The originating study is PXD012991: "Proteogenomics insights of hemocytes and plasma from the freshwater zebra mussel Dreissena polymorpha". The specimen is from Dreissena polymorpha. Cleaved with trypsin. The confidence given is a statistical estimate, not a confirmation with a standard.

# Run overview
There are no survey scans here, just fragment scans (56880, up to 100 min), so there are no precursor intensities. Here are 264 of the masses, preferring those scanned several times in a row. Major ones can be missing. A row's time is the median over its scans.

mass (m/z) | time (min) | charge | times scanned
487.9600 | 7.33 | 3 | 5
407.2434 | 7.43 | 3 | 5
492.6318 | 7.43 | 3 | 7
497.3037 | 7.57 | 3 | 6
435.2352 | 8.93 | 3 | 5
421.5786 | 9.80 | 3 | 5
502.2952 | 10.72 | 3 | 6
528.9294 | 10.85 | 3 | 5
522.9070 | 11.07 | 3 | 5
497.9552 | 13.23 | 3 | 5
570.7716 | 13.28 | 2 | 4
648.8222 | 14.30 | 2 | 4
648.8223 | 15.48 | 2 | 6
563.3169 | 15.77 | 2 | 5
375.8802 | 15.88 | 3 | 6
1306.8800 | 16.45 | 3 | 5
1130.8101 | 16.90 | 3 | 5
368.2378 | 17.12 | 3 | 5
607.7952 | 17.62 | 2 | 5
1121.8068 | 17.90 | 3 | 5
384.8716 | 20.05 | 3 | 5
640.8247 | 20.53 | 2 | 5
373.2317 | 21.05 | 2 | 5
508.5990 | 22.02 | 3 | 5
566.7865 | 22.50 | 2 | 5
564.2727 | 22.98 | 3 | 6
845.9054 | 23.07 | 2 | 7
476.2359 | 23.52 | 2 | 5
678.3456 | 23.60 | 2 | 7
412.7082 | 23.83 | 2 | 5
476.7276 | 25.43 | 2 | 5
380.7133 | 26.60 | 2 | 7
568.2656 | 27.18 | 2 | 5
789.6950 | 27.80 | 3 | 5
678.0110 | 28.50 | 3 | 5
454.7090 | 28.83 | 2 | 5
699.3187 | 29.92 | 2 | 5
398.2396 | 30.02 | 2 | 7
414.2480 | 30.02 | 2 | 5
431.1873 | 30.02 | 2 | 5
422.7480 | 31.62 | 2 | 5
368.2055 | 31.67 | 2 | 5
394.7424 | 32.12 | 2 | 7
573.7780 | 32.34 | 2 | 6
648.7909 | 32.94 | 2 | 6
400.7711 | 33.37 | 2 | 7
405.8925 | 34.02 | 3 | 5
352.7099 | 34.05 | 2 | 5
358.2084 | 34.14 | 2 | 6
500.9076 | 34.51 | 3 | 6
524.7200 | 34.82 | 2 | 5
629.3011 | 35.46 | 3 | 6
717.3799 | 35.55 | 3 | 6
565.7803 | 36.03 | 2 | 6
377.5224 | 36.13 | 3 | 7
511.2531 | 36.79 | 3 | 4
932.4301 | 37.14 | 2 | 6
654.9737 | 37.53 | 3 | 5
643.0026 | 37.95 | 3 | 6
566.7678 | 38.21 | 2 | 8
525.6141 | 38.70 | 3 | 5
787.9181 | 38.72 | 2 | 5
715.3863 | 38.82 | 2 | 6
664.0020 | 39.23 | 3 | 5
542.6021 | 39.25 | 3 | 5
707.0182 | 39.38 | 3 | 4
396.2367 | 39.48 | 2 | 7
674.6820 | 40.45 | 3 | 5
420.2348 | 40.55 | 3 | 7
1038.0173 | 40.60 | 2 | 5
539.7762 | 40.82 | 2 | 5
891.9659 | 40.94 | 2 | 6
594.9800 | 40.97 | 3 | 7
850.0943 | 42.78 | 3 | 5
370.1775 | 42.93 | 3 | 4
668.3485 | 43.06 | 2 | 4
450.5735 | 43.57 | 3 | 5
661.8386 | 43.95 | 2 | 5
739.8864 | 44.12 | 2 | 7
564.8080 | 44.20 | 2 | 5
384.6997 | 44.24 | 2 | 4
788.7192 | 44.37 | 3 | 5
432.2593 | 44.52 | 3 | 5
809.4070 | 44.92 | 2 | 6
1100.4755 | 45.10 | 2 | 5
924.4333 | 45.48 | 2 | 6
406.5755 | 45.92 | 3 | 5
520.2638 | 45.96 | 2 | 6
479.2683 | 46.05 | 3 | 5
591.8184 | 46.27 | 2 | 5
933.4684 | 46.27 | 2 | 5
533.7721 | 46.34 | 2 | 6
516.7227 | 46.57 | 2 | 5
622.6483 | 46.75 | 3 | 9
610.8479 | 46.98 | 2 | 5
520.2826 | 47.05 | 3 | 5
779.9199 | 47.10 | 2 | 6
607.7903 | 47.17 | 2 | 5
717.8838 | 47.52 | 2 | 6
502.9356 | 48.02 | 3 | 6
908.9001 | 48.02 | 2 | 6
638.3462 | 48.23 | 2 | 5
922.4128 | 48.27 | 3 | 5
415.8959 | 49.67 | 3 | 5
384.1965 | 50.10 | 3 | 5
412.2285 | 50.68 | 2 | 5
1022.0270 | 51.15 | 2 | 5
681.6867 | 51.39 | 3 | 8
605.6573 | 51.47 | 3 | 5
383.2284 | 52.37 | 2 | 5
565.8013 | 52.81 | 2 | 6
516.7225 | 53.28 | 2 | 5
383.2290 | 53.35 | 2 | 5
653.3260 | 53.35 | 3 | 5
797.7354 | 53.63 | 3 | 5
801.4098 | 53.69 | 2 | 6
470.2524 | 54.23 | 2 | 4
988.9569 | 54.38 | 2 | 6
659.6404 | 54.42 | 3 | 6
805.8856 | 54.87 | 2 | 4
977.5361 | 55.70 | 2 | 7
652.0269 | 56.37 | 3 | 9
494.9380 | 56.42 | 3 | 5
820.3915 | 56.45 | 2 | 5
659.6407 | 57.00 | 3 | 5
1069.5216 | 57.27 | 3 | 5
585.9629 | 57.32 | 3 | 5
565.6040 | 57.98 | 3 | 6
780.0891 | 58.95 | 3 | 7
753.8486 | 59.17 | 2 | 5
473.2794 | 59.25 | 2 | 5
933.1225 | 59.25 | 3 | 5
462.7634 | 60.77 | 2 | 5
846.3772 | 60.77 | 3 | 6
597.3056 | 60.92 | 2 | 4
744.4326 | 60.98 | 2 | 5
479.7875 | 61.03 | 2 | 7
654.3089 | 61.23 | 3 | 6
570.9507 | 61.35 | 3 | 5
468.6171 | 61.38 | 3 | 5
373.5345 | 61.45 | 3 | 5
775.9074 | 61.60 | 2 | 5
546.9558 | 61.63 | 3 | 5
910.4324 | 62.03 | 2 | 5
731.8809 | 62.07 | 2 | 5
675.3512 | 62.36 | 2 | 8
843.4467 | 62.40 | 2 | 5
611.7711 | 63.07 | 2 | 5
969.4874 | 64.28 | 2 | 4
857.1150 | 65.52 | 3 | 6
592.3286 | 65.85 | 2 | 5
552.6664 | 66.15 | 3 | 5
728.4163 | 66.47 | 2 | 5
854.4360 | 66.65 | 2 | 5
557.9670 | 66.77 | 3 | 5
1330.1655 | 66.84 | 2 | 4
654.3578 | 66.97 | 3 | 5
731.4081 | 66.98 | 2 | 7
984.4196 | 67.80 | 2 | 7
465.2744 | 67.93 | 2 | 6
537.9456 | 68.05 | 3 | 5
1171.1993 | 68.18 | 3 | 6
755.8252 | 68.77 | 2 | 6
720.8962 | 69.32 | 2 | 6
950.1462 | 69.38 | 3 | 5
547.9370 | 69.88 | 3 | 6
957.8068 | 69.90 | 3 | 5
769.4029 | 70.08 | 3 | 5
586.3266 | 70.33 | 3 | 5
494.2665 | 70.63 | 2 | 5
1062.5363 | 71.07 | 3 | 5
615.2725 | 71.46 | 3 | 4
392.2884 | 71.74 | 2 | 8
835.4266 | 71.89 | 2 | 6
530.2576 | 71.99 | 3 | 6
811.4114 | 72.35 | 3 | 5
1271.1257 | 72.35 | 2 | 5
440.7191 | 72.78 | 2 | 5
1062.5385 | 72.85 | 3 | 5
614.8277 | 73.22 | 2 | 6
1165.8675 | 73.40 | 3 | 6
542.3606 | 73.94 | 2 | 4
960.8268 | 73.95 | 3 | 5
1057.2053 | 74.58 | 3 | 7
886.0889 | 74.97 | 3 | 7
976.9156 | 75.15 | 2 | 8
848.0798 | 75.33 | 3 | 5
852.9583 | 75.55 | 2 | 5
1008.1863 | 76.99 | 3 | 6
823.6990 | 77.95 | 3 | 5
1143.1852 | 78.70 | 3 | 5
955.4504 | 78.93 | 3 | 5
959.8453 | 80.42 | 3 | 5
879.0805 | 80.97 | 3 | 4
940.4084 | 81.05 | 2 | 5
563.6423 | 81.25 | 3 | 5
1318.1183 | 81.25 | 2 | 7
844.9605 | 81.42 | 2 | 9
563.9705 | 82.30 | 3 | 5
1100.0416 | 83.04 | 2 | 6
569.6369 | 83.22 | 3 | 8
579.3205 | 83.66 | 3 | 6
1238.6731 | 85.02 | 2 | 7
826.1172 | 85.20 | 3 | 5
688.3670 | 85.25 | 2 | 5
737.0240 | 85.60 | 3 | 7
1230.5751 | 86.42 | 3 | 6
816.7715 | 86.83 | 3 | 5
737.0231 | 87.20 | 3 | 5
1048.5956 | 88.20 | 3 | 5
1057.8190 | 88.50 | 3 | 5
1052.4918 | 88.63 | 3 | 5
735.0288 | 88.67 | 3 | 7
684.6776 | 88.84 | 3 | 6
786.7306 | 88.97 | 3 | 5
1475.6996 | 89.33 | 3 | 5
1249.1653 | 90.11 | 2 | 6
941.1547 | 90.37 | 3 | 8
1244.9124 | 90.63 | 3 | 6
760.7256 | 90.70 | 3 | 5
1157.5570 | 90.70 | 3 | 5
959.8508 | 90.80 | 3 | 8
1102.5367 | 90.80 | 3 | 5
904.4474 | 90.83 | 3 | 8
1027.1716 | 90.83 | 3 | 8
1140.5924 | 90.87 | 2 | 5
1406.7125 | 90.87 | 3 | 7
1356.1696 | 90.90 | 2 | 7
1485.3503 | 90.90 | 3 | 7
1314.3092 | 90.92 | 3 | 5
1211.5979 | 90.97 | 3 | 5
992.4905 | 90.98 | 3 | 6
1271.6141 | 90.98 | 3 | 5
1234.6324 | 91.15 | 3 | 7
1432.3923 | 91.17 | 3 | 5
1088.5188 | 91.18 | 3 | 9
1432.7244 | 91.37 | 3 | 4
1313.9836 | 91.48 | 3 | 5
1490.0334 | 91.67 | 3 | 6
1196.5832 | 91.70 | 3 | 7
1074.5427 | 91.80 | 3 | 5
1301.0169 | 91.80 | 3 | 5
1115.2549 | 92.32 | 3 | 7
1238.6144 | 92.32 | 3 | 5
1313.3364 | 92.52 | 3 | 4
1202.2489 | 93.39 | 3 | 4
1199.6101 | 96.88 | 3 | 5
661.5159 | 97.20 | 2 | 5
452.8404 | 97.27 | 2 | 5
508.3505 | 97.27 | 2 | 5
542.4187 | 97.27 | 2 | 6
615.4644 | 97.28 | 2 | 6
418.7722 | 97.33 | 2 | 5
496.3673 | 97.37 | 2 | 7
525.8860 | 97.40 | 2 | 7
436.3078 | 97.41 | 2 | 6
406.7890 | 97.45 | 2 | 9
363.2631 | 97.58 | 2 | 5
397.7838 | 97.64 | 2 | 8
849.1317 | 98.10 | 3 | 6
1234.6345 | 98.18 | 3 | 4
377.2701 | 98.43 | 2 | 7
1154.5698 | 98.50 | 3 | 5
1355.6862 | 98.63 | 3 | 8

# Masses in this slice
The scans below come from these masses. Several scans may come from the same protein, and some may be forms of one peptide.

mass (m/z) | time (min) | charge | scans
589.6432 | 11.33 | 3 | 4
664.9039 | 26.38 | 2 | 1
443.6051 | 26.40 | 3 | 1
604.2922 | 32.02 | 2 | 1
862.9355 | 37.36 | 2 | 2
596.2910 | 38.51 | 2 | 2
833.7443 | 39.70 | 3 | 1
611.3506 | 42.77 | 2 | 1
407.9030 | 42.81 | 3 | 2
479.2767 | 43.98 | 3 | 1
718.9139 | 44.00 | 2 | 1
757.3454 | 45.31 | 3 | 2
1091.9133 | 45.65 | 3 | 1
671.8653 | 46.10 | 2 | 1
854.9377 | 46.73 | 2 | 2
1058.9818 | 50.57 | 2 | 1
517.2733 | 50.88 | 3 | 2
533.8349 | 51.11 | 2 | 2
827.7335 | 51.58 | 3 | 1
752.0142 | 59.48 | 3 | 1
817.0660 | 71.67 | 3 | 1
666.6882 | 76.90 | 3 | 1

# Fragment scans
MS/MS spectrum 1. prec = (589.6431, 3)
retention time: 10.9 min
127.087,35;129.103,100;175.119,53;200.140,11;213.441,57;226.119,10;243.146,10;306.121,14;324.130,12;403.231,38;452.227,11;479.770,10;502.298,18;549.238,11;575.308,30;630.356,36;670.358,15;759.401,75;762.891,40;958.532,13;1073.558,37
Leading candidate: no peptide assigned

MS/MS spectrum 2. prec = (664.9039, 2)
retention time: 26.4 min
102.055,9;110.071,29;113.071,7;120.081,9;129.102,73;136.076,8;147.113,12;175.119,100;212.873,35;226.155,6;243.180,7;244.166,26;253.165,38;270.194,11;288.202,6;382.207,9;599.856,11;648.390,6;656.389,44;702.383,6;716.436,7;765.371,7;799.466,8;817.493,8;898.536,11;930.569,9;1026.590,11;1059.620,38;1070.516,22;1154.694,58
Leading candidate: IRELTSVVQKR - high, 99%
Source protein: 40S ribosomal protein S3 (DPMN_117223, A0A9D4KPG3)
Ions assigned: 102.055: imm. E | 175.119: y(1) | 253.165: b(2)-NH3 | 270.194: b(2) | 382.207: b(3)-NH3 | 599.856: y(10)-NH3++ | 656.389: precursor-NH3++ | 716.436: y(6) | 799.466: b(7) | 817.493: y(7) | 898.536: b(8) | 930.569: y(8) | 1026.590: b(9) | 1059.620: y(9) | 1154.694: b(10)

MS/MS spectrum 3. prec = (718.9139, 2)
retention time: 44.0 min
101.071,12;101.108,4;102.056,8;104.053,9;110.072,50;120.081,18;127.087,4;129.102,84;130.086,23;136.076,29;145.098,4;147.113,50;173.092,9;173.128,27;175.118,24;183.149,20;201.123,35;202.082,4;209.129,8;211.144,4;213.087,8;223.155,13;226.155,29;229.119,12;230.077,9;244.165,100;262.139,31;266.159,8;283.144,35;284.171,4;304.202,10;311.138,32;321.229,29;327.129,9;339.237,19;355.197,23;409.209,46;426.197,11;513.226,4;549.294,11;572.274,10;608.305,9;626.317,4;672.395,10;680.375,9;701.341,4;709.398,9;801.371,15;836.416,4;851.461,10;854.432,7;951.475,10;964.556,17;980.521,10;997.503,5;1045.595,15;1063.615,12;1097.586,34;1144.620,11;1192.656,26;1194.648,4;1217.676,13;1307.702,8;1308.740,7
Leading candidate: KPLPDNVSIVEPK at M+1 - high, 99%
Source protein: 40S ribosomal protein S3 (DPMN_117223, A0A9D4KPG3)
Ions assigned: 101.108: a(1) | 102.056: imm. E | 129.102: y(1)-H2O | 130.086: y(1)-NH3 | 147.113: y(1) | 209.129: b(2)-NH3 | 226.155: b(2) | 244.165: y(2) | 321.229: b(3)-H2O | 327.129: internal PDN | 339.237: b(3) | 355.197: y(3)-H2O | 426.197: internal PDNV | 513.226: internal PDNVS | 549.294: y(10)++ | 626.317: internal PDNVSI | 672.395: y(6) | 709.398: precursor-H2O++ | 851.461: b(8) | 964.556: b(9) | 1045.595: b(10)-H2O | 1063.615: b(10) | 1097.586: y(10) | 1192.656: b(11)

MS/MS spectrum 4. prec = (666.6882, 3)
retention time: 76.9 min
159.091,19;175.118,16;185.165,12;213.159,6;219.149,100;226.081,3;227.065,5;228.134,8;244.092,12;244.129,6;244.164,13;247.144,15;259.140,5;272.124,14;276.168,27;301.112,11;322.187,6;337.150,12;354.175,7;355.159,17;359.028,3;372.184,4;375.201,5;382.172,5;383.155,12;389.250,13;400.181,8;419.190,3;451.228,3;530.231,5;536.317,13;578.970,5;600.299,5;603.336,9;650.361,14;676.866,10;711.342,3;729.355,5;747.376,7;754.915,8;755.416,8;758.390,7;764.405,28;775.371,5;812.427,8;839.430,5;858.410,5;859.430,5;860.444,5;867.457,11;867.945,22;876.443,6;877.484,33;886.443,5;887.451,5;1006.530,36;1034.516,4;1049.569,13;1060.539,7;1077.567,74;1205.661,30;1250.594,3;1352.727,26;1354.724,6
Leading candidate: FVQDGVFKAELNNFLTR - high, 99%
Source protein: 40S ribosomal protein S3 (DPMN_117223, A0A9D4KPG3)
Ions assigned: 175.118: y(1) | 219.149: a(2) | 228.134: internal VQ | 244.092: internal QD | 247.144: b(2) | 259.140: y(2)-NH3 | 272.124: internal DGV | 276.168: y(2) | 301.112: internal QDG | 375.201: b(3) | 389.250: y(3) | 400.181: internal VQDG | 419.190: internal DGVF | 536.317: y(4) | 603.336: y(10)++ | 650.361: y(5) | 676.866: y(11)++ | 747.376: y(6)-NH3 | 754.915: y(13)++ | 755.416: y(13)++ isotope | 764.405: y(6) | 775.371: b(7)-H2O | 812.427: y(14)++ | 867.457: y(15)-H2O++ | 867.945: y(15)-NH3++ | 877.484: y(7) | 1006.530: y(8) | 1060.539: y(9)-NH3 | 1077.567: y(9) | 1205.661: y(10) | 1352.727: y(11)

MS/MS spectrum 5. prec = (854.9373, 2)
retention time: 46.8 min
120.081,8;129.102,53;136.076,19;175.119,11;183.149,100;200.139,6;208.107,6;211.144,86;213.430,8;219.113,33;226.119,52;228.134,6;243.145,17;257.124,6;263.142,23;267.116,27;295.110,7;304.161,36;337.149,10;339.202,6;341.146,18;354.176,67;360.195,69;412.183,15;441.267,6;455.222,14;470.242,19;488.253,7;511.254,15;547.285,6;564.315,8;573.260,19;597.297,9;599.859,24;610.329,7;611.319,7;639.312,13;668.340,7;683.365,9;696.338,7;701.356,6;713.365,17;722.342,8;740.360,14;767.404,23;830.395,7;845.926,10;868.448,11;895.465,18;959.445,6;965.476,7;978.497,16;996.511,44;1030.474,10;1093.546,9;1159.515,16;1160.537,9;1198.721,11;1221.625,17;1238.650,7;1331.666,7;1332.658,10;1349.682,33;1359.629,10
Leading candidate: GAKPQDAVQTPQQPIM - high, 99%
Source protein: 40S ribosomal protein S3 (DPMN_117223, A0A9D4KPG3)
Ions assigned: 263.142: y(2) | 339.202: internal QPI | 341.146: internal PQD | 354.176: internal PQQ | 360.195: y(3) | 412.183: internal PQDA | 455.222: internal QTPQ | 470.242: y(4)-H2O | 488.253: y(4) | 511.254: internal PQDAV | 547.285: b(11)++ | 564.315: internal PQQPI | 597.297: b(6) | 611.319: b(12)++ | 639.312: internal PQDAVQ | 668.340: b(7) | 696.338: y(6)-NH3 | 713.365: y(6) | 767.404: b(8) | 845.926: precursor-H2O++ | 895.465: b(9) | 978.497: b(10)-H2O | 996.511: b(10) | 1221.625: b(12) | 1331.666: b(13)-H2O | 1332.658: b(13)-NH3 | 1349.682: b(13)

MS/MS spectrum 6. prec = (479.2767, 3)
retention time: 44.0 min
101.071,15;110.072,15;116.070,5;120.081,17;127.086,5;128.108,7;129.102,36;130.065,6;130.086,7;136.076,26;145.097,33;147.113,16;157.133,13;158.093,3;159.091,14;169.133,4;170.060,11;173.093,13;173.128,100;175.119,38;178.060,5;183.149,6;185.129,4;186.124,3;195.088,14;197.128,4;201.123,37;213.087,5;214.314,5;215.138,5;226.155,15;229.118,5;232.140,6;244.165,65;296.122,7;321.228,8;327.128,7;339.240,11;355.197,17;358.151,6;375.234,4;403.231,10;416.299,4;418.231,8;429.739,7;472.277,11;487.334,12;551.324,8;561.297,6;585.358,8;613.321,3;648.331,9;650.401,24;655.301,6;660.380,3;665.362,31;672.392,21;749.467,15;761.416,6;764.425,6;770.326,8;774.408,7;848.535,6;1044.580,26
Leading candidate: KPLPDNVSIVEPK - high, 99%
Source protein: 40S ribosomal protein S3 (DPMN_117223, A0A9D4KPG3)
Ions assigned: 129.102: y(1)-H2O | 130.086: y(1)-NH3 | 147.113: y(1) | 226.155: b(2) | 244.165: y(2) | 321.228: b(3)-H2O | 327.128: internal PDN | 339.240: b(3) | 355.197: y(3)-H2O | 472.277: y(4) | 551.324: b(5) | 585.358: y(5) | 648.331: b(6)-NH3 | 665.362: b(6) | 672.392: y(6) | 764.425: b(7)

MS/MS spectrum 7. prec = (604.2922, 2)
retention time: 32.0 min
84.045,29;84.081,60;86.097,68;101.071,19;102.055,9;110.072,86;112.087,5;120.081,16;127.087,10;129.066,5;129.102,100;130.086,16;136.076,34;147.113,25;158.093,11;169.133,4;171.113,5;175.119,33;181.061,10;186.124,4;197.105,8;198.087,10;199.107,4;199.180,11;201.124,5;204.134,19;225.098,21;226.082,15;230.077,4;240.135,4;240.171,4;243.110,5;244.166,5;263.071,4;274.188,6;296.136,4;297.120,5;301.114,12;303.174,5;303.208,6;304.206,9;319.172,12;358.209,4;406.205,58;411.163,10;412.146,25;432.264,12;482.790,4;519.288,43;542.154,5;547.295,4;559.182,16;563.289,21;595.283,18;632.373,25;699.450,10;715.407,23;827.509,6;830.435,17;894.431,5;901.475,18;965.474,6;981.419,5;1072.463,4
Leading candidate: QNADM[Oxidation]IISGSR - high, 99%
Source protein: UspA domain-containing protein (DPMN_108951, A0A9D4K9E3)
Ions assigned: 84.045: imm. Q-NH3 | 86.097: imm. L/I | 101.071: a(1) | 112.087: imm. R-NH3 | 158.093: y(1)-NH3 | 175.119: y(1) | 225.098: b(2)-H2O | 226.082: b(2)-NH3 | 243.110: b(2) | 296.136: b(3)-H2O | 297.120: b(3)-NH3 | 301.114: internal NAD | 319.172: y(3) | 406.205: y(4) | 411.163: b(4)-H2O | 412.146: b(4)-NH3 | 519.288: y(5) | 559.182: b(5)-NH3 | 595.283: precursor-H2O++ | 632.373: y(6) | 715.407: y(7)-CH4SO | 830.435: y(8)-CH4SO | 894.431: y(8) | 901.475: y(9)-CH4SO | 965.474: y(9)

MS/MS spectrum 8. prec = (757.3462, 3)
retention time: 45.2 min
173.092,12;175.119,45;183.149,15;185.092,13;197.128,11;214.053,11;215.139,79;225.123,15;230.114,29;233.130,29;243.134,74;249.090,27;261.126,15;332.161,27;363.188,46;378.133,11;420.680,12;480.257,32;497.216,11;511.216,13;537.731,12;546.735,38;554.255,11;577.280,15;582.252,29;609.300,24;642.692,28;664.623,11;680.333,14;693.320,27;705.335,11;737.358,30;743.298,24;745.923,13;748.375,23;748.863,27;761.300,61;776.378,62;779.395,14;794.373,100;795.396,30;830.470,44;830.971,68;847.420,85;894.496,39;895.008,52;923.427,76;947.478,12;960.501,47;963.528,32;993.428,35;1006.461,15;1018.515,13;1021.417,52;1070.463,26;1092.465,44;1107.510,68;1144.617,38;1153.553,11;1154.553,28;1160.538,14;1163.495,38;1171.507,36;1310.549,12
Leading candidate: ADRDESSPYAAM[Oxidation]LAAQDVSEK - high, 99%
Source protein: 40S ribosomal protein S14 (DPMN_035459, A0A9D4MAL8)
Ions assigned: 173.092: y(3)-H2O++ | 332.161: internal PYA | 363.188: y(3) | 420.680: b(8)-H2O++ | 511.216: b(9)++ | 537.731: b(10)-H2O++ | 546.735: b(10)++ | 577.280: y(5) | 582.252: b(11)++ | 705.335: y(6) | 743.298: b(7)-H2O | 761.300: b(7) | 776.378: y(7) | 847.420: y(8) | 960.501: y(9) | 993.428: a(9) | 1021.417: b(9) | 1092.465: b(10) | 1163.495: b(11) | 1310.549: b(12)

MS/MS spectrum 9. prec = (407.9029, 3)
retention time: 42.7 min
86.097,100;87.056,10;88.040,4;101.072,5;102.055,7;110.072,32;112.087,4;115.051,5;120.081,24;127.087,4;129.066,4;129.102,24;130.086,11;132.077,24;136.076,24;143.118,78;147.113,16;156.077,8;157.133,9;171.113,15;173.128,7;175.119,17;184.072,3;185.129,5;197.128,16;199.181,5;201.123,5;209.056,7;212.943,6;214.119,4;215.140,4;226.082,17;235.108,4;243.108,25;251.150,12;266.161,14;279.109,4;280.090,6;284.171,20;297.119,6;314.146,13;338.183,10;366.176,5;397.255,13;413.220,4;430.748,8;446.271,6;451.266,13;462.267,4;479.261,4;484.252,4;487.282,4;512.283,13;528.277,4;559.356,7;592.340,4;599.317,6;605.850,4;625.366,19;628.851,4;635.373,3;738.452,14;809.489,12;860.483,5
Leading candidate: AVNQALLDLHK - high, 99%
Source protein: Ferritin (DPMN_109292, A0A9D4KAD2)
Ions assigned: 86.097: imm. L/I | 87.056: imm. N | 88.040: imm. D | 101.072: imm. Q | 110.072: imm. H | 129.102: y(1)-H2O | 130.086: y(1)-NH3 | 143.118: a(2) | 147.113: y(1) | 157.133: internal AL-CO | 171.113: b(2) | 185.129: internal AL | 214.119: internal VN | 243.108: internal NQ | 251.150: internal LH | 266.161: y(2)-H2O | 284.171: y(2) | 314.146: internal NQA | 366.176: internal DLH | 397.255: y(3) | 479.261: internal LDLH | 484.252: b(5) | 512.283: y(4) | 625.366: y(5) | 738.452: y(6) | 809.489: y(7)

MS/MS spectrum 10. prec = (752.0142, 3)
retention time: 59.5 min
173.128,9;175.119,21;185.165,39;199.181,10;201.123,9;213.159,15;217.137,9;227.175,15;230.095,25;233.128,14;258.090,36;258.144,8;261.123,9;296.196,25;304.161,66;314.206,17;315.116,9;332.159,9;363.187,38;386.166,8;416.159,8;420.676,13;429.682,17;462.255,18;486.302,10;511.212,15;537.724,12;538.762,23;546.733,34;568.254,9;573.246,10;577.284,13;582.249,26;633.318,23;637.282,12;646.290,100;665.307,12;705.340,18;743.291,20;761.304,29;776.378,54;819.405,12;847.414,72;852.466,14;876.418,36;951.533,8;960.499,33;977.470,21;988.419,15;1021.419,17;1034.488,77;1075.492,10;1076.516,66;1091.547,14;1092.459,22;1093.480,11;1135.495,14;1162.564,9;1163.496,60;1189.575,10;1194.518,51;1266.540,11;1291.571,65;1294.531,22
Relative to scan 8, the neutral mass is about 16.00 Da lighter. Shared peaks include scan 8's b(11), b(11)++, y(3), y(5), y(6), y(7), y(8) and y(9). Shifted by that mass: scan 8's b(12) to 1294.531.
Leading candidate: ADRDESSPYAAMLAAQDVSEK - high, 99%
Source protein: 40S ribosomal protein S14 (DPMN_035459, A0A9D4MAL8)
Ions assigned: 233.128: internal PY-CO | 258.144: y(2)-H2O | 261.123: internal PY | 332.159: internal PYA | 363.187: y(3) | 386.166: internal AAQD | 420.676: b(8)-H2O++ | 429.682: b(8)++ | 462.255: y(4) | 511.212: b(9)++ | 537.724: b(10)-H2O++ | 546.733: b(10)++ | 573.246: b(11)-H2O++ | 577.284: y(5) | 582.249: b(11)++ | 705.340: y(6) | 743.291: b(7)-H2O | 761.304: b(7) | 776.378: y(7) | 847.414: y(8) | 960.499: y(9) | 1021.419: b(9) | 1034.488: y(19)++ | 1091.547: y(10) | 1092.459: b(10) | 1135.495: a(11) | 1162.564: y(11) | 1163.496: b(11) | 1266.540: a(12) | 1294.531: b(12)
Likely also present: IVPC[Carbamidomethyl]GTGWTLDER (2+, m/z 752.37): 175.119: y(1) | 213.159: b(2) | 304.161: y(2) | 633.318: y(5) | 876.418: y(7) | 977.470: y(8) | 1194.518: y(10) | 1291.571: y(11)

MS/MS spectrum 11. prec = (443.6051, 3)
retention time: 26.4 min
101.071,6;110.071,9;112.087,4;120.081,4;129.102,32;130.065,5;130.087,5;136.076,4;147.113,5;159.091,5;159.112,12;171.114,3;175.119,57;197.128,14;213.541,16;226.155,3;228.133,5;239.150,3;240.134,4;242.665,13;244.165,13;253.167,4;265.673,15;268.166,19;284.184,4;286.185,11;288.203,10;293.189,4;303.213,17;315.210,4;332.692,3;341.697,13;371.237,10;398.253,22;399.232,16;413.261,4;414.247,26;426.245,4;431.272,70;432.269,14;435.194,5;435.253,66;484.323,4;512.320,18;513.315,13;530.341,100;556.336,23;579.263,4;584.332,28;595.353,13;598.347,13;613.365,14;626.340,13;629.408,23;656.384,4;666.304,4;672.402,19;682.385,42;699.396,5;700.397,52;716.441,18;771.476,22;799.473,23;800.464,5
Same neutral mass as scan 2, in a different charge state and at about the same time. The peaks in common include scan 2's b(7), y(1) and y(6).
Leading candidate: IRELTSVVQKR - high, 99%
Source protein: 40S ribosomal protein S3 (DPMN_117223, A0A9D4KPG3)
Ions assigned: 101.071: imm. Q | 112.087: imm. R-NH3 | 175.119: y(1) | 228.133: internal VQ | 253.167: b(2)-NH3 | 265.673: y(4)++ | 286.185: y(2)-NH3 | 303.213: y(2) | 315.210: y(5)++ | 341.697: b(6)-H2O++ | 371.237: a(3) | 399.232: b(3) | 413.261: y(3)-H2O | 414.247: y(3)-NH3 | 431.272: y(3) | 484.323: a(4) | 512.320: b(4) | 513.315: y(4)-NH3 | 530.341: y(4) | 595.353: b(5)-H2O | 613.365: b(5) | 629.408: y(5) | 672.402: a(6) | 682.385: b(6)-H2O | 700.397: b(6) | 716.441: y(6) | 771.476: a(7) | 799.473: b(7) | 800.464: y(7)-NH3

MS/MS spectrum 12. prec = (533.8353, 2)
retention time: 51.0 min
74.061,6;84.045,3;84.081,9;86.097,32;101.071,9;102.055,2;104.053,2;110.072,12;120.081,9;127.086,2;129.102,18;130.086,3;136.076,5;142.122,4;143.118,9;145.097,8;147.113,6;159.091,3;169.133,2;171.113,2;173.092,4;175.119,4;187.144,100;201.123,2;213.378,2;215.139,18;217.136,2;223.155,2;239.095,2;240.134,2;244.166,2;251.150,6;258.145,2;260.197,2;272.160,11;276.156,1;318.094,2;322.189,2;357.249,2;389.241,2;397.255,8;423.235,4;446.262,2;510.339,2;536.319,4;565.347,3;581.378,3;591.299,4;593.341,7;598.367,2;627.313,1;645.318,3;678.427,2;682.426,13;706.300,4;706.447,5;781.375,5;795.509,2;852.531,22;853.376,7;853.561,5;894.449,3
Leading candidate: TLGITALHIK - high, 99%
Source protein: 40S ribosomal protein S14 (DPMN_035459, A0A9D4MAL8)
Ions assigned: 74.061: a(1) | 84.081: imm. K-NH3 | 86.097: imm. L/I | 110.072: imm. H | 129.102: y(1)-H2O | 130.086: y(1)-NH3 | 143.118: internal LG-CO | 145.097: internal TA-CO | 147.113: y(1) | 171.113: internal LG | 173.092: internal TA | 187.144: a(2) | 215.139: b(2) | 223.155: internal LH-CO | 244.166: a(3) | 251.150: internal LH | 260.197: y(2) | 272.160: b(3) | 322.189: internal ALH | 397.255: y(3) | 423.235: internal TALH | 510.339: y(4) | 581.378: y(5) | 682.426: y(6) | 795.509: y(7) | 852.531: y(8)

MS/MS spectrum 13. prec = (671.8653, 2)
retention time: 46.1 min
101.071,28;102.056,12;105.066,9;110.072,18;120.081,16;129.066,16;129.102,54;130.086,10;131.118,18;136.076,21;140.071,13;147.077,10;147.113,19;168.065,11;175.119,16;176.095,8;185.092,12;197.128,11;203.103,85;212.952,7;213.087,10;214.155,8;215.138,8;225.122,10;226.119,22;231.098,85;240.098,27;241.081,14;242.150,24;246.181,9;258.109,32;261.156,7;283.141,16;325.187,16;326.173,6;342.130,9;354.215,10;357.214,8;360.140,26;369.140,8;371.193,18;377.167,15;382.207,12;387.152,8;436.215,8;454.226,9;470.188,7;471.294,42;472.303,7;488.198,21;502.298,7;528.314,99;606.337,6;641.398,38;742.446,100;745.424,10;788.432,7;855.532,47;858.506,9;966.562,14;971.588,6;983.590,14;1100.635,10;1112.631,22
Leading candidate: TEEQITLGPQVK - high, 99%
Source protein: 40S ribosomal protein S14 (DPMN_035459, A0A9D4MAL8)
Ions assigned: 101.071: imm. Q | 102.056: imm. E | 129.102: y(1)-H2O | 130.086: y(1)-NH3 | 147.113: y(1) | 197.128: internal IT-H2O | 203.103: a(2) | 213.087: b(2)-H2O | 214.155: internal QI-CO | 215.138: internal IT | 226.119: internal PQ | 231.098: b(2) | 240.098: internal EQ-H2O | 242.150: internal QI | 246.181: y(2) | 258.109: internal EQ | 283.141: internal GPQ | 325.187: internal PQV | 342.130: b(3)-H2O | 357.214: y(3)-NH3 | 360.140: b(3) | 369.140: internal EEQ-H2O | 371.193: internal EQI | 382.207: internal GPQV | 387.152: internal EEQ | 470.188: b(4)-H2O | 471.294: y(4) | 488.198: b(4) | 528.314: y(5) | 641.398: y(6) | 742.446: y(7) | 855.532: y(8) | 966.562: y(9)-NH3 | 983.590: y(9) | 1112.631: y(10)

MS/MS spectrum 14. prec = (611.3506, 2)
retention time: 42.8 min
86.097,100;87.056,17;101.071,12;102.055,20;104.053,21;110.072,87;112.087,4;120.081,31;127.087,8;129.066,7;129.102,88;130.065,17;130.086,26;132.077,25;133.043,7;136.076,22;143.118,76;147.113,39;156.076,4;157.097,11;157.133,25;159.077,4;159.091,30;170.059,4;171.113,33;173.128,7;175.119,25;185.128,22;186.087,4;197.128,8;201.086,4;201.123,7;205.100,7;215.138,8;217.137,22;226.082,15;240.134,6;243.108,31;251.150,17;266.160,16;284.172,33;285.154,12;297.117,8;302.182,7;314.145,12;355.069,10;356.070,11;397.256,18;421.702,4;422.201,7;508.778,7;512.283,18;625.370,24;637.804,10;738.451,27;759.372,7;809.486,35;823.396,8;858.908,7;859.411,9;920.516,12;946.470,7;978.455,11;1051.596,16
Same neutral mass as scan 9, at another charge and at about the same time. The peaks in common include that scan's b(2), y(1), y(2), y(3), y(4), y(5), y(6) and y(7).
Leading candidate: AVNQALLDLHK - high, 99%
Source protein: Ferritin (DPMN_109292, A0A9D4KAD2)
Ions assigned: 86.097: imm. L/I | 87.056: imm. N | 101.071: imm. Q | 110.072: imm. H | 129.102: y(1)-H2O | 130.086: y(1)-NH3 | 143.118: a(2) | 147.113: y(1) | 157.133: internal AL-CO | 171.113: b(2) | 185.128: internal AL | 243.108: internal NQ | 251.150: internal LH | 266.160: y(2)-H2O | 284.172: y(2) | 285.154: b(3) | 314.145: internal NQA | 397.256: y(3) | 512.283: y(4) | 625.370: y(5) | 738.451: y(6) | 809.486: y(7) | 920.516: b(9)-H2O | 1051.596: y(9)

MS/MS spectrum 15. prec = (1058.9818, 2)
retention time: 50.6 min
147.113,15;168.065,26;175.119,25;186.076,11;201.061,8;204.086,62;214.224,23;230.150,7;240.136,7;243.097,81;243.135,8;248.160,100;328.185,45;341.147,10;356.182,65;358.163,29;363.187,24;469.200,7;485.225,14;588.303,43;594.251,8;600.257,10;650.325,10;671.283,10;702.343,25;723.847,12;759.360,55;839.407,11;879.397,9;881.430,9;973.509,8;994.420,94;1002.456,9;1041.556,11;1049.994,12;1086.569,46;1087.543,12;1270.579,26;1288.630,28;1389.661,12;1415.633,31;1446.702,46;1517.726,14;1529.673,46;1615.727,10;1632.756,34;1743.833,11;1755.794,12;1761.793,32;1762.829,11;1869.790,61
Leading candidate: no confident match

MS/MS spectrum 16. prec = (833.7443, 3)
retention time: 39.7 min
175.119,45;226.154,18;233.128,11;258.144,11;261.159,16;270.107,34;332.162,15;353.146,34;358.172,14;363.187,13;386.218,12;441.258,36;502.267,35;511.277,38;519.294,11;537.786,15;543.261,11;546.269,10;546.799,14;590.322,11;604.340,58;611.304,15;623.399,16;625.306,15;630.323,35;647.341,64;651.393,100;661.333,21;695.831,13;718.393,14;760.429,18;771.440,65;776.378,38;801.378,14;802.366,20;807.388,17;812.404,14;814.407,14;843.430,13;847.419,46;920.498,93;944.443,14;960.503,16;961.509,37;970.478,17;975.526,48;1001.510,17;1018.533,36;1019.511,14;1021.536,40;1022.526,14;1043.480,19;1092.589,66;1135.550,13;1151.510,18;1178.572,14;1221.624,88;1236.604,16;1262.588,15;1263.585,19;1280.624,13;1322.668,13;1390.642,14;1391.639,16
Leading candidate: VKADRDESSPYAAM[Oxidation]LAAQDVSEK at M+2 - fairly high, 90%
Source protein: 40S ribosomal protein S14 (DPMN_035459, A0A9D4MAL8)
Ions assigned: 258.144: y(2)-H2O | 363.187: y(3) | 543.261: b(10)++ | 625.306: y(12)++ | 695.831: b(13)++ | 776.378: y(7) | 814.407: b(7) | 847.419: y(8) | 960.503: y(9) | 961.509: y(9) isotope | 970.478: b(9)-H2O | 1178.572: y(11) | 1390.642: b(13) | 1391.639: b(13) isotope

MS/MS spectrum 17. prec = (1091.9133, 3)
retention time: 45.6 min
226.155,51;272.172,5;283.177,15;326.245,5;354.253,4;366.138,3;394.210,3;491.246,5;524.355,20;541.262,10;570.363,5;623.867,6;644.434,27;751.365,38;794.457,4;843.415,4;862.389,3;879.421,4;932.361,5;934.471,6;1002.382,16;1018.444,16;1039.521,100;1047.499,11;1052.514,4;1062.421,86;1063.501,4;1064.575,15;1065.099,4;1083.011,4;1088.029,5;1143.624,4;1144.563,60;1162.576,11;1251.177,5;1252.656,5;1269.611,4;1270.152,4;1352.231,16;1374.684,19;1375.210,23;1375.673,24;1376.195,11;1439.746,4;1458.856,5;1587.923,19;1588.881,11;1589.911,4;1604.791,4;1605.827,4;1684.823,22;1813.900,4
Leading candidate: IGPKKPLPDNVSIVEPKDEAPPAQPYSEQK at M+2 - fairly high, 90%
Source protein: 40S ribosomal protein S3 (DPMN_117223, A0A9D4KPG3)
Ions assigned: 283.177: internal GPK | 354.253: internal PKK | 394.210: internal PPAQ | 491.246: y(4) | 524.355: b(5) | 541.262: internal PKDEA | 623.867: b(12)++ | 751.365: y(6) | 794.457: b(15)++ | 862.389: y(7)-NH3 | 879.421: y(7) | 1047.499: y(9) | 1064.575: b(20)++ | 1144.563: y(10) | 1252.656: b(24)-NH3++ | 1269.611: y(23)++ | 1374.684: y(25)++ | 1458.856: b(14) | 1587.923: b(15) | 1684.823: y(15)

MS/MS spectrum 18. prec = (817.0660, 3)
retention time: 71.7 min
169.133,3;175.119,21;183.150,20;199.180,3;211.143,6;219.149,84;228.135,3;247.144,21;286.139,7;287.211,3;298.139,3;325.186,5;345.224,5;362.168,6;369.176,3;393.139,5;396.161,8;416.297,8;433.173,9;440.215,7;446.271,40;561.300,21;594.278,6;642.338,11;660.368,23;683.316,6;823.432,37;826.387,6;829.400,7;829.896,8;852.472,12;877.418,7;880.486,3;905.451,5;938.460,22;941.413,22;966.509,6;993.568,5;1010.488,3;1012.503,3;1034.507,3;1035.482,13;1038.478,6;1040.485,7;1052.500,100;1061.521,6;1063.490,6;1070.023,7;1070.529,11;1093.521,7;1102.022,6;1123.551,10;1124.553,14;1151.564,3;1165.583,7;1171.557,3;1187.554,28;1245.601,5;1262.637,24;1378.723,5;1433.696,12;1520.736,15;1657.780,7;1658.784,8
Leading candidate: FVDGLM[Oxidation]IHSGNPINDYVDTAVR - high, 99%
Source protein: 40S ribosomal protein S3 (DPMN_117223, A0A9D4KPG3)
Ions assigned: 175.119: y(1) | 183.150: internal PI-CO | 211.143: internal PI | 219.149: a(2) | 228.135: internal IN | 247.144: b(2) | 286.139: internal DGL | 325.186: internal NPI | 345.224: y(3) | 362.168: b(3) | 393.139: internal NDY | 396.161: internal HSGN | 433.173: internal DGLM[Oxidation] | 440.215: internal PIND | 446.271: y(4) | 561.300: y(5) | 594.278: b(11)++ | 660.368: y(6) | 823.432: y(7) | 829.400: y(15)++ | 829.896: y(15)++ isotope | 938.460: y(8) | 1035.482: y(9)-NH3 | 1052.500: y(9) | 1070.023: y(20)-CH4SO++ | 1070.529: y(20)-CH4SO++ isotope | 1093.521: y(20)-NH3++ | 1102.022: y(20)++ | 1123.551: b(11)-CH4SO | 1151.564: y(21)++ | 1165.583: y(10) | 1187.554: b(11) | 1245.601: y(11)-NH3 | 1262.637: y(11) | 1433.696: y(13) | 1520.736: y(14) | 1657.780: y(15) | 1658.784: y(15) isotope

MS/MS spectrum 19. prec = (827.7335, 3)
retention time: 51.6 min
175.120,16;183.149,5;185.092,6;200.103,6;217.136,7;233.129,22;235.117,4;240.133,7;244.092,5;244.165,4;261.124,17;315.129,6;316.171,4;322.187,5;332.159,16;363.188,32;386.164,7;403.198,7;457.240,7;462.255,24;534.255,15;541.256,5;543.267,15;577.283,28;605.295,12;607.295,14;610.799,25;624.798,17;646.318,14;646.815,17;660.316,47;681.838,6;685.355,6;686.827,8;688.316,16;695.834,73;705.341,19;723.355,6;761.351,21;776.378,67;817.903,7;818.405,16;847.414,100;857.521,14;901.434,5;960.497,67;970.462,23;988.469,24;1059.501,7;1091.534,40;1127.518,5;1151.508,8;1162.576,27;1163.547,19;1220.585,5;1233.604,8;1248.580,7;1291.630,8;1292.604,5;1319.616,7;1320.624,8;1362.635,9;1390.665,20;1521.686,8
Against scan 10, the neutral mass is about 227.16 Da heavier. The peaks in common include that scan's y(4), y(5), y(6), y(7), y(8), y(9), y(10) and y(11). Moved by the same mass, divided by the ion's charge: that scan's b(7) to 988.469 (b(9) here), b(8)++ to 543.267 (b(10)++ here), b(9) to 1248.580 (b(11) here), b(9)++ to 624.798 (b(11)++ here), b(10) to 1319.616 (b(12) here).
Leading candidate: VKADRDESSPYAAMLAAQDVSEK - high, 99%
Source protein: 40S ribosomal protein S14 (DPMN_035459, A0A9D4MAL8)
Ions assigned: 185.092: internal SP | 200.103: internal AQ | 233.129: internal PY-CO | 244.092: internal QD | 261.124: internal PY | 315.129: internal AQD | 316.171: internal AML | 332.159: internal PYA | 363.188: y(3) | 386.164: internal AAQD | 403.198: internal PYAA | 462.255: y(4) | 534.255: b(10)-H2O++ | 543.267: b(10)++ | 577.283: y(5) | 624.798: b(11)++ | 660.316: b(12)++ | 685.355: b(6) | 686.827: b(13)-H2O++ | 688.316: y(6)-NH3 | 695.834: b(13)++ | 705.341: y(6) | 761.351: b(14)++ | 776.378: y(7) | 817.903: b(15)++ | 847.414: y(8) | 901.434: b(8) | 960.497: y(9) | 970.462: b(9)-H2O | 988.469: b(9) | 1091.534: y(10) | 1127.518: y(21)++ | 1162.576: y(11) | 1220.585: a(11) | 1233.604: y(12) | 1248.580: b(11) | 1291.630: a(12) | 1319.616: b(12) | 1320.624: b(12) isotope | 1390.665: b(13) | 1521.686: b(14)

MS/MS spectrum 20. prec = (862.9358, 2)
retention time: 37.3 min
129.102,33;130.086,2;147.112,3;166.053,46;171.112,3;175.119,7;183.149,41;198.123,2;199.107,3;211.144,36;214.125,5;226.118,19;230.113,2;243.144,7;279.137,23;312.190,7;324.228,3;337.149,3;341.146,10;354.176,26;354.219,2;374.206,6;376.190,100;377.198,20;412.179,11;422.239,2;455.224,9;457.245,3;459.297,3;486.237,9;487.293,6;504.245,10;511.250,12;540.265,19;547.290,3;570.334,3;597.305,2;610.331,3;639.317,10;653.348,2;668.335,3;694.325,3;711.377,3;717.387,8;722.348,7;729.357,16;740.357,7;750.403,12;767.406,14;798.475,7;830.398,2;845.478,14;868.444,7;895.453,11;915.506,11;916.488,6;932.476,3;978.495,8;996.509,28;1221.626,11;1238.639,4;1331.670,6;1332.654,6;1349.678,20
Compared with scan 5, this peptide measures about 16.00 Da heavier. Shared peaks include scan 5's b(6), b(7), b(8), b(9), b(10), b(11)++, b(12) and b(13). Moved by the same mass: scan 5's y(2) to 279.137, y(3) to 376.190, y(4) to 504.245, y(6) to 729.357.
Leading candidate: GAKPQDAVQTPQQPIM[Oxidation] - high, 99%
Source protein: 40S ribosomal protein S3 (DPMN_117223, A0A9D4KPG3)
Ions assigned: 166.053: y(1) | 171.112: internal AV | 183.149: internal PI-CO | 198.123: internal PQ-CO | 199.107: internal TP | 211.144: internal PI | 226.118: internal PQ | 230.113: internal QT | 279.137: y(2) | 312.190: y(3)-CH4SO | 341.146: internal PQD | 354.176: internal PQQ | 354.219: b(4) | 376.190: y(3) | 412.179: internal PQDA | 455.224: internal QTPQ | 486.237: y(4)-H2O | 504.245: y(4) | 511.250: internal PQDAV | 547.290: b(11)++ | 597.305: b(6) | 668.335: b(7) | 729.357: y(6) | 767.406: b(8) | 830.398: y(7) | 895.453: b(9) | 978.495: b(10)-H2O | 996.509: b(10) | 1221.626: b(12) | 1331.670: b(13)-H2O | 1332.654: b(13)-NH3 | 1349.678: b(13)

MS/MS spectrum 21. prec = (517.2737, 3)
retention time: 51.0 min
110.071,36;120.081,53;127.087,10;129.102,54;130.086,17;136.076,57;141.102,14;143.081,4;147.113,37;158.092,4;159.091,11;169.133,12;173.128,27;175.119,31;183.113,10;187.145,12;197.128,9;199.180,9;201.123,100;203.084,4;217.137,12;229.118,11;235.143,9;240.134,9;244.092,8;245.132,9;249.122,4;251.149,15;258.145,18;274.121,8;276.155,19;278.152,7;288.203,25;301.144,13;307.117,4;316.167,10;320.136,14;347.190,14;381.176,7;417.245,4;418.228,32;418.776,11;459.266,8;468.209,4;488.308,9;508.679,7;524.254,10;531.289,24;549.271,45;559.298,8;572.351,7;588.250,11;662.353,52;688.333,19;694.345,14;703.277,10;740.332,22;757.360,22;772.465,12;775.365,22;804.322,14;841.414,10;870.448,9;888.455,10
Leading candidate: LHGPPGESIIMAAEK - high, 99%
Source protein: UspA domain-containing protein (DPMN_108951, A0A9D4K9E3)
Ions assigned: 110.071: imm. H | 129.102: y(1)-H2O | 130.086: y(1)-NH3 | 147.113: y(1) | 251.149: b(2) | 258.145: y(2)-H2O | 274.121: internal MAA | 276.155: y(2) | 316.167: internal IMA | 347.190: y(3) | 381.176: internal PPGE | 418.228: y(4) | 468.209: internal PPGES | 549.271: y(5) | 559.298: b(6) | 662.353: y(6) | 688.333: b(7) | 757.360: b(8)-H2O | 775.365: b(8) | 870.448: b(9)-H2O | 888.455: b(9)

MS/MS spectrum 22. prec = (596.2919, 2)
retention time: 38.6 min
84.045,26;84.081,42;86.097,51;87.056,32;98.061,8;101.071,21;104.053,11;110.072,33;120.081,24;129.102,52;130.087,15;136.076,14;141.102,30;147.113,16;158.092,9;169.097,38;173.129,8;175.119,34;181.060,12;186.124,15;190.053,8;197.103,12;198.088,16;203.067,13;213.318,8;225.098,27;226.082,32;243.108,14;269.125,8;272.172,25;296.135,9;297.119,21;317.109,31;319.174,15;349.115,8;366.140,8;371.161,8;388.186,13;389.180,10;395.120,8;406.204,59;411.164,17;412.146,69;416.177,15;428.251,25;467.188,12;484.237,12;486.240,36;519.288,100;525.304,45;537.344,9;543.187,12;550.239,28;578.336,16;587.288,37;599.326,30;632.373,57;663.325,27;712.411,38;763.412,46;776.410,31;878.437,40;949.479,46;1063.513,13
Relative to scan 7, this peptide measures about 16.00 Da lighter. Shared peaks include scan 7's b(2), y(1), y(3), y(4), y(5) and y(6). Moved by the same mass: scan 7's y(8) to 878.437, y(9) to 949.479.
Leading candidate: QNADMIISGSR - high, 99%
Source protein: UspA domain-containing protein (DPMN_108951, A0A9D4K9E3)
Ions assigned: 84.045: imm. Q-NH3 | 86.097: imm. L/I | 87.056: imm. N | 101.071: a(1) | 104.053: imm. M | 158.092: y(1)-NH3 | 175.119: y(1) | 225.098: b(2)-H2O | 226.082: b(2)-NH3 | 243.108: b(2) | 296.135: b(3)-H2O | 297.119: b(3)-NH3 | 319.174: y(3) | 389.180: y(4)-NH3 | 406.204: y(4) | 411.164: b(4)-H2O | 412.146: b(4)-NH3 | 519.288: y(5) | 543.187: b(5)-NH3 | 587.288: precursor-H2O++ | 632.373: y(6) | 763.412: y(7) | 878.437: y(8) | 949.479: y(9) | 1063.513: y(10)
Likely also present: SDNVLLGM[Oxidation]NGR (2+, m/z 596.29): 203.067: b(2) | 317.109: b(3) | 416.177: b(4) | 550.239: y(5) | 663.325: y(6) | 776.410: y(7)

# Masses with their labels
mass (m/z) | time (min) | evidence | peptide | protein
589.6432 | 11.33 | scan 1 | not assigned | -
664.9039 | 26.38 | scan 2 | IRELTSVVQKR | 40S ribosomal protein S3 (A0A9D4KPG3)
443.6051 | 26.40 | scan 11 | IRELTSVVQKR | 40S ribosomal protein S3 (A0A9D4KPG3)
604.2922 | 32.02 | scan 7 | QNADM[Oxidation]IISGSR | UspA domain-containing protein (A0A9D4K9E3)
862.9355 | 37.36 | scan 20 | GAKPQDAVQTPQQPIM[Oxidation] | 40S ribosomal protein S3 (A0A9D4KPG3)
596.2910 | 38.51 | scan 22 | QNADMIISGSR | UspA domain-containing protein (A0A9D4K9E3)
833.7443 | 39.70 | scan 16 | VKADRDESSPYAAM[Oxidation]LAAQDVSEK at M+2 | 40S ribosomal protein S14 (A0A9D4MAL8)
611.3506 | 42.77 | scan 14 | AVNQALLDLHK | Ferritin (A0A9D4KAD2)
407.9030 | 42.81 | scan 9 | AVNQALLDLHK | Ferritin (A0A9D4KAD2)
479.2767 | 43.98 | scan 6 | KPLPDNVSIVEPK | 40S ribosomal protein S3 (A0A9D4KPG3)
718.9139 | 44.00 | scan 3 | KPLPDNVSIVEPK at M+1 | 40S ribosomal protein S3 (A0A9D4KPG3)
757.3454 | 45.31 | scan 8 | ADRDESSPYAAM[Oxidation]LAAQDVSEK | 40S ribosomal protein S14 (A0A9D4MAL8)
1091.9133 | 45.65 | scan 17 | IGPKKPLPDNVSIVEPKDEAPPAQPYSEQK at M+2 | 40S ribosomal protein S3 (A0A9D4KPG3)
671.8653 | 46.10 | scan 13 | TEEQITLGPQVK | 40S ribosomal protein S14 (A0A9D4MAL8)
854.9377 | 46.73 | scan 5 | GAKPQDAVQTPQQPIM | 40S ribosomal protein S3 (A0A9D4KPG3)
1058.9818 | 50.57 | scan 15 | not assigned | -
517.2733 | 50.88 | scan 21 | LHGPPGESIIMAAEK | UspA domain-containing protein (A0A9D4K9E3)
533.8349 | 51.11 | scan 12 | TLGITALHIK | 40S ribosomal protein S14 (A0A9D4MAL8)
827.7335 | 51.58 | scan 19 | VKADRDESSPYAAMLAAQDVSEK | 40S ribosomal protein S14 (A0A9D4MAL8)
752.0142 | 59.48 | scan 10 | ADRDESSPYAAMLAAQDVSEK | 40S ribosomal protein S14 (A0A9D4MAL8)
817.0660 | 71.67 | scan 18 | FVDGLM[Oxidation]IHSGNPINDYVDTAVR | 40S ribosomal protein S3 (A0A9D4KPG3)
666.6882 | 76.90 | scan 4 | FVQDGVFKAELNNFLTR | 40S ribosomal protein S3 (A0A9D4KPG3)

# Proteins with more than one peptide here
- Scans 2, 3, 4, 5, 6, 11, 17, 18 and 20: 6 peptides of 40S ribosomal protein S3 (DPMN_117223, A0A9D4KPG3). These scans cover residues 11-27, 66-76, 152-173 and 198-243 of its 243 residues.
- Scans 7, 21 and 22: 2 peptides of UspA domain-containing protein (DPMN_108951, A0A9D4K9E3). These scans cover residues 99-124 of its 162 residues.
- Scans 8, 10, 12, 13, 16 and 19: 4 peptides of 40S ribosomal protein S14 (DPMN_035459, A0A9D4MAL8). These scans cover residues 48-59, 99-121 and 124-133 of its 188 residues.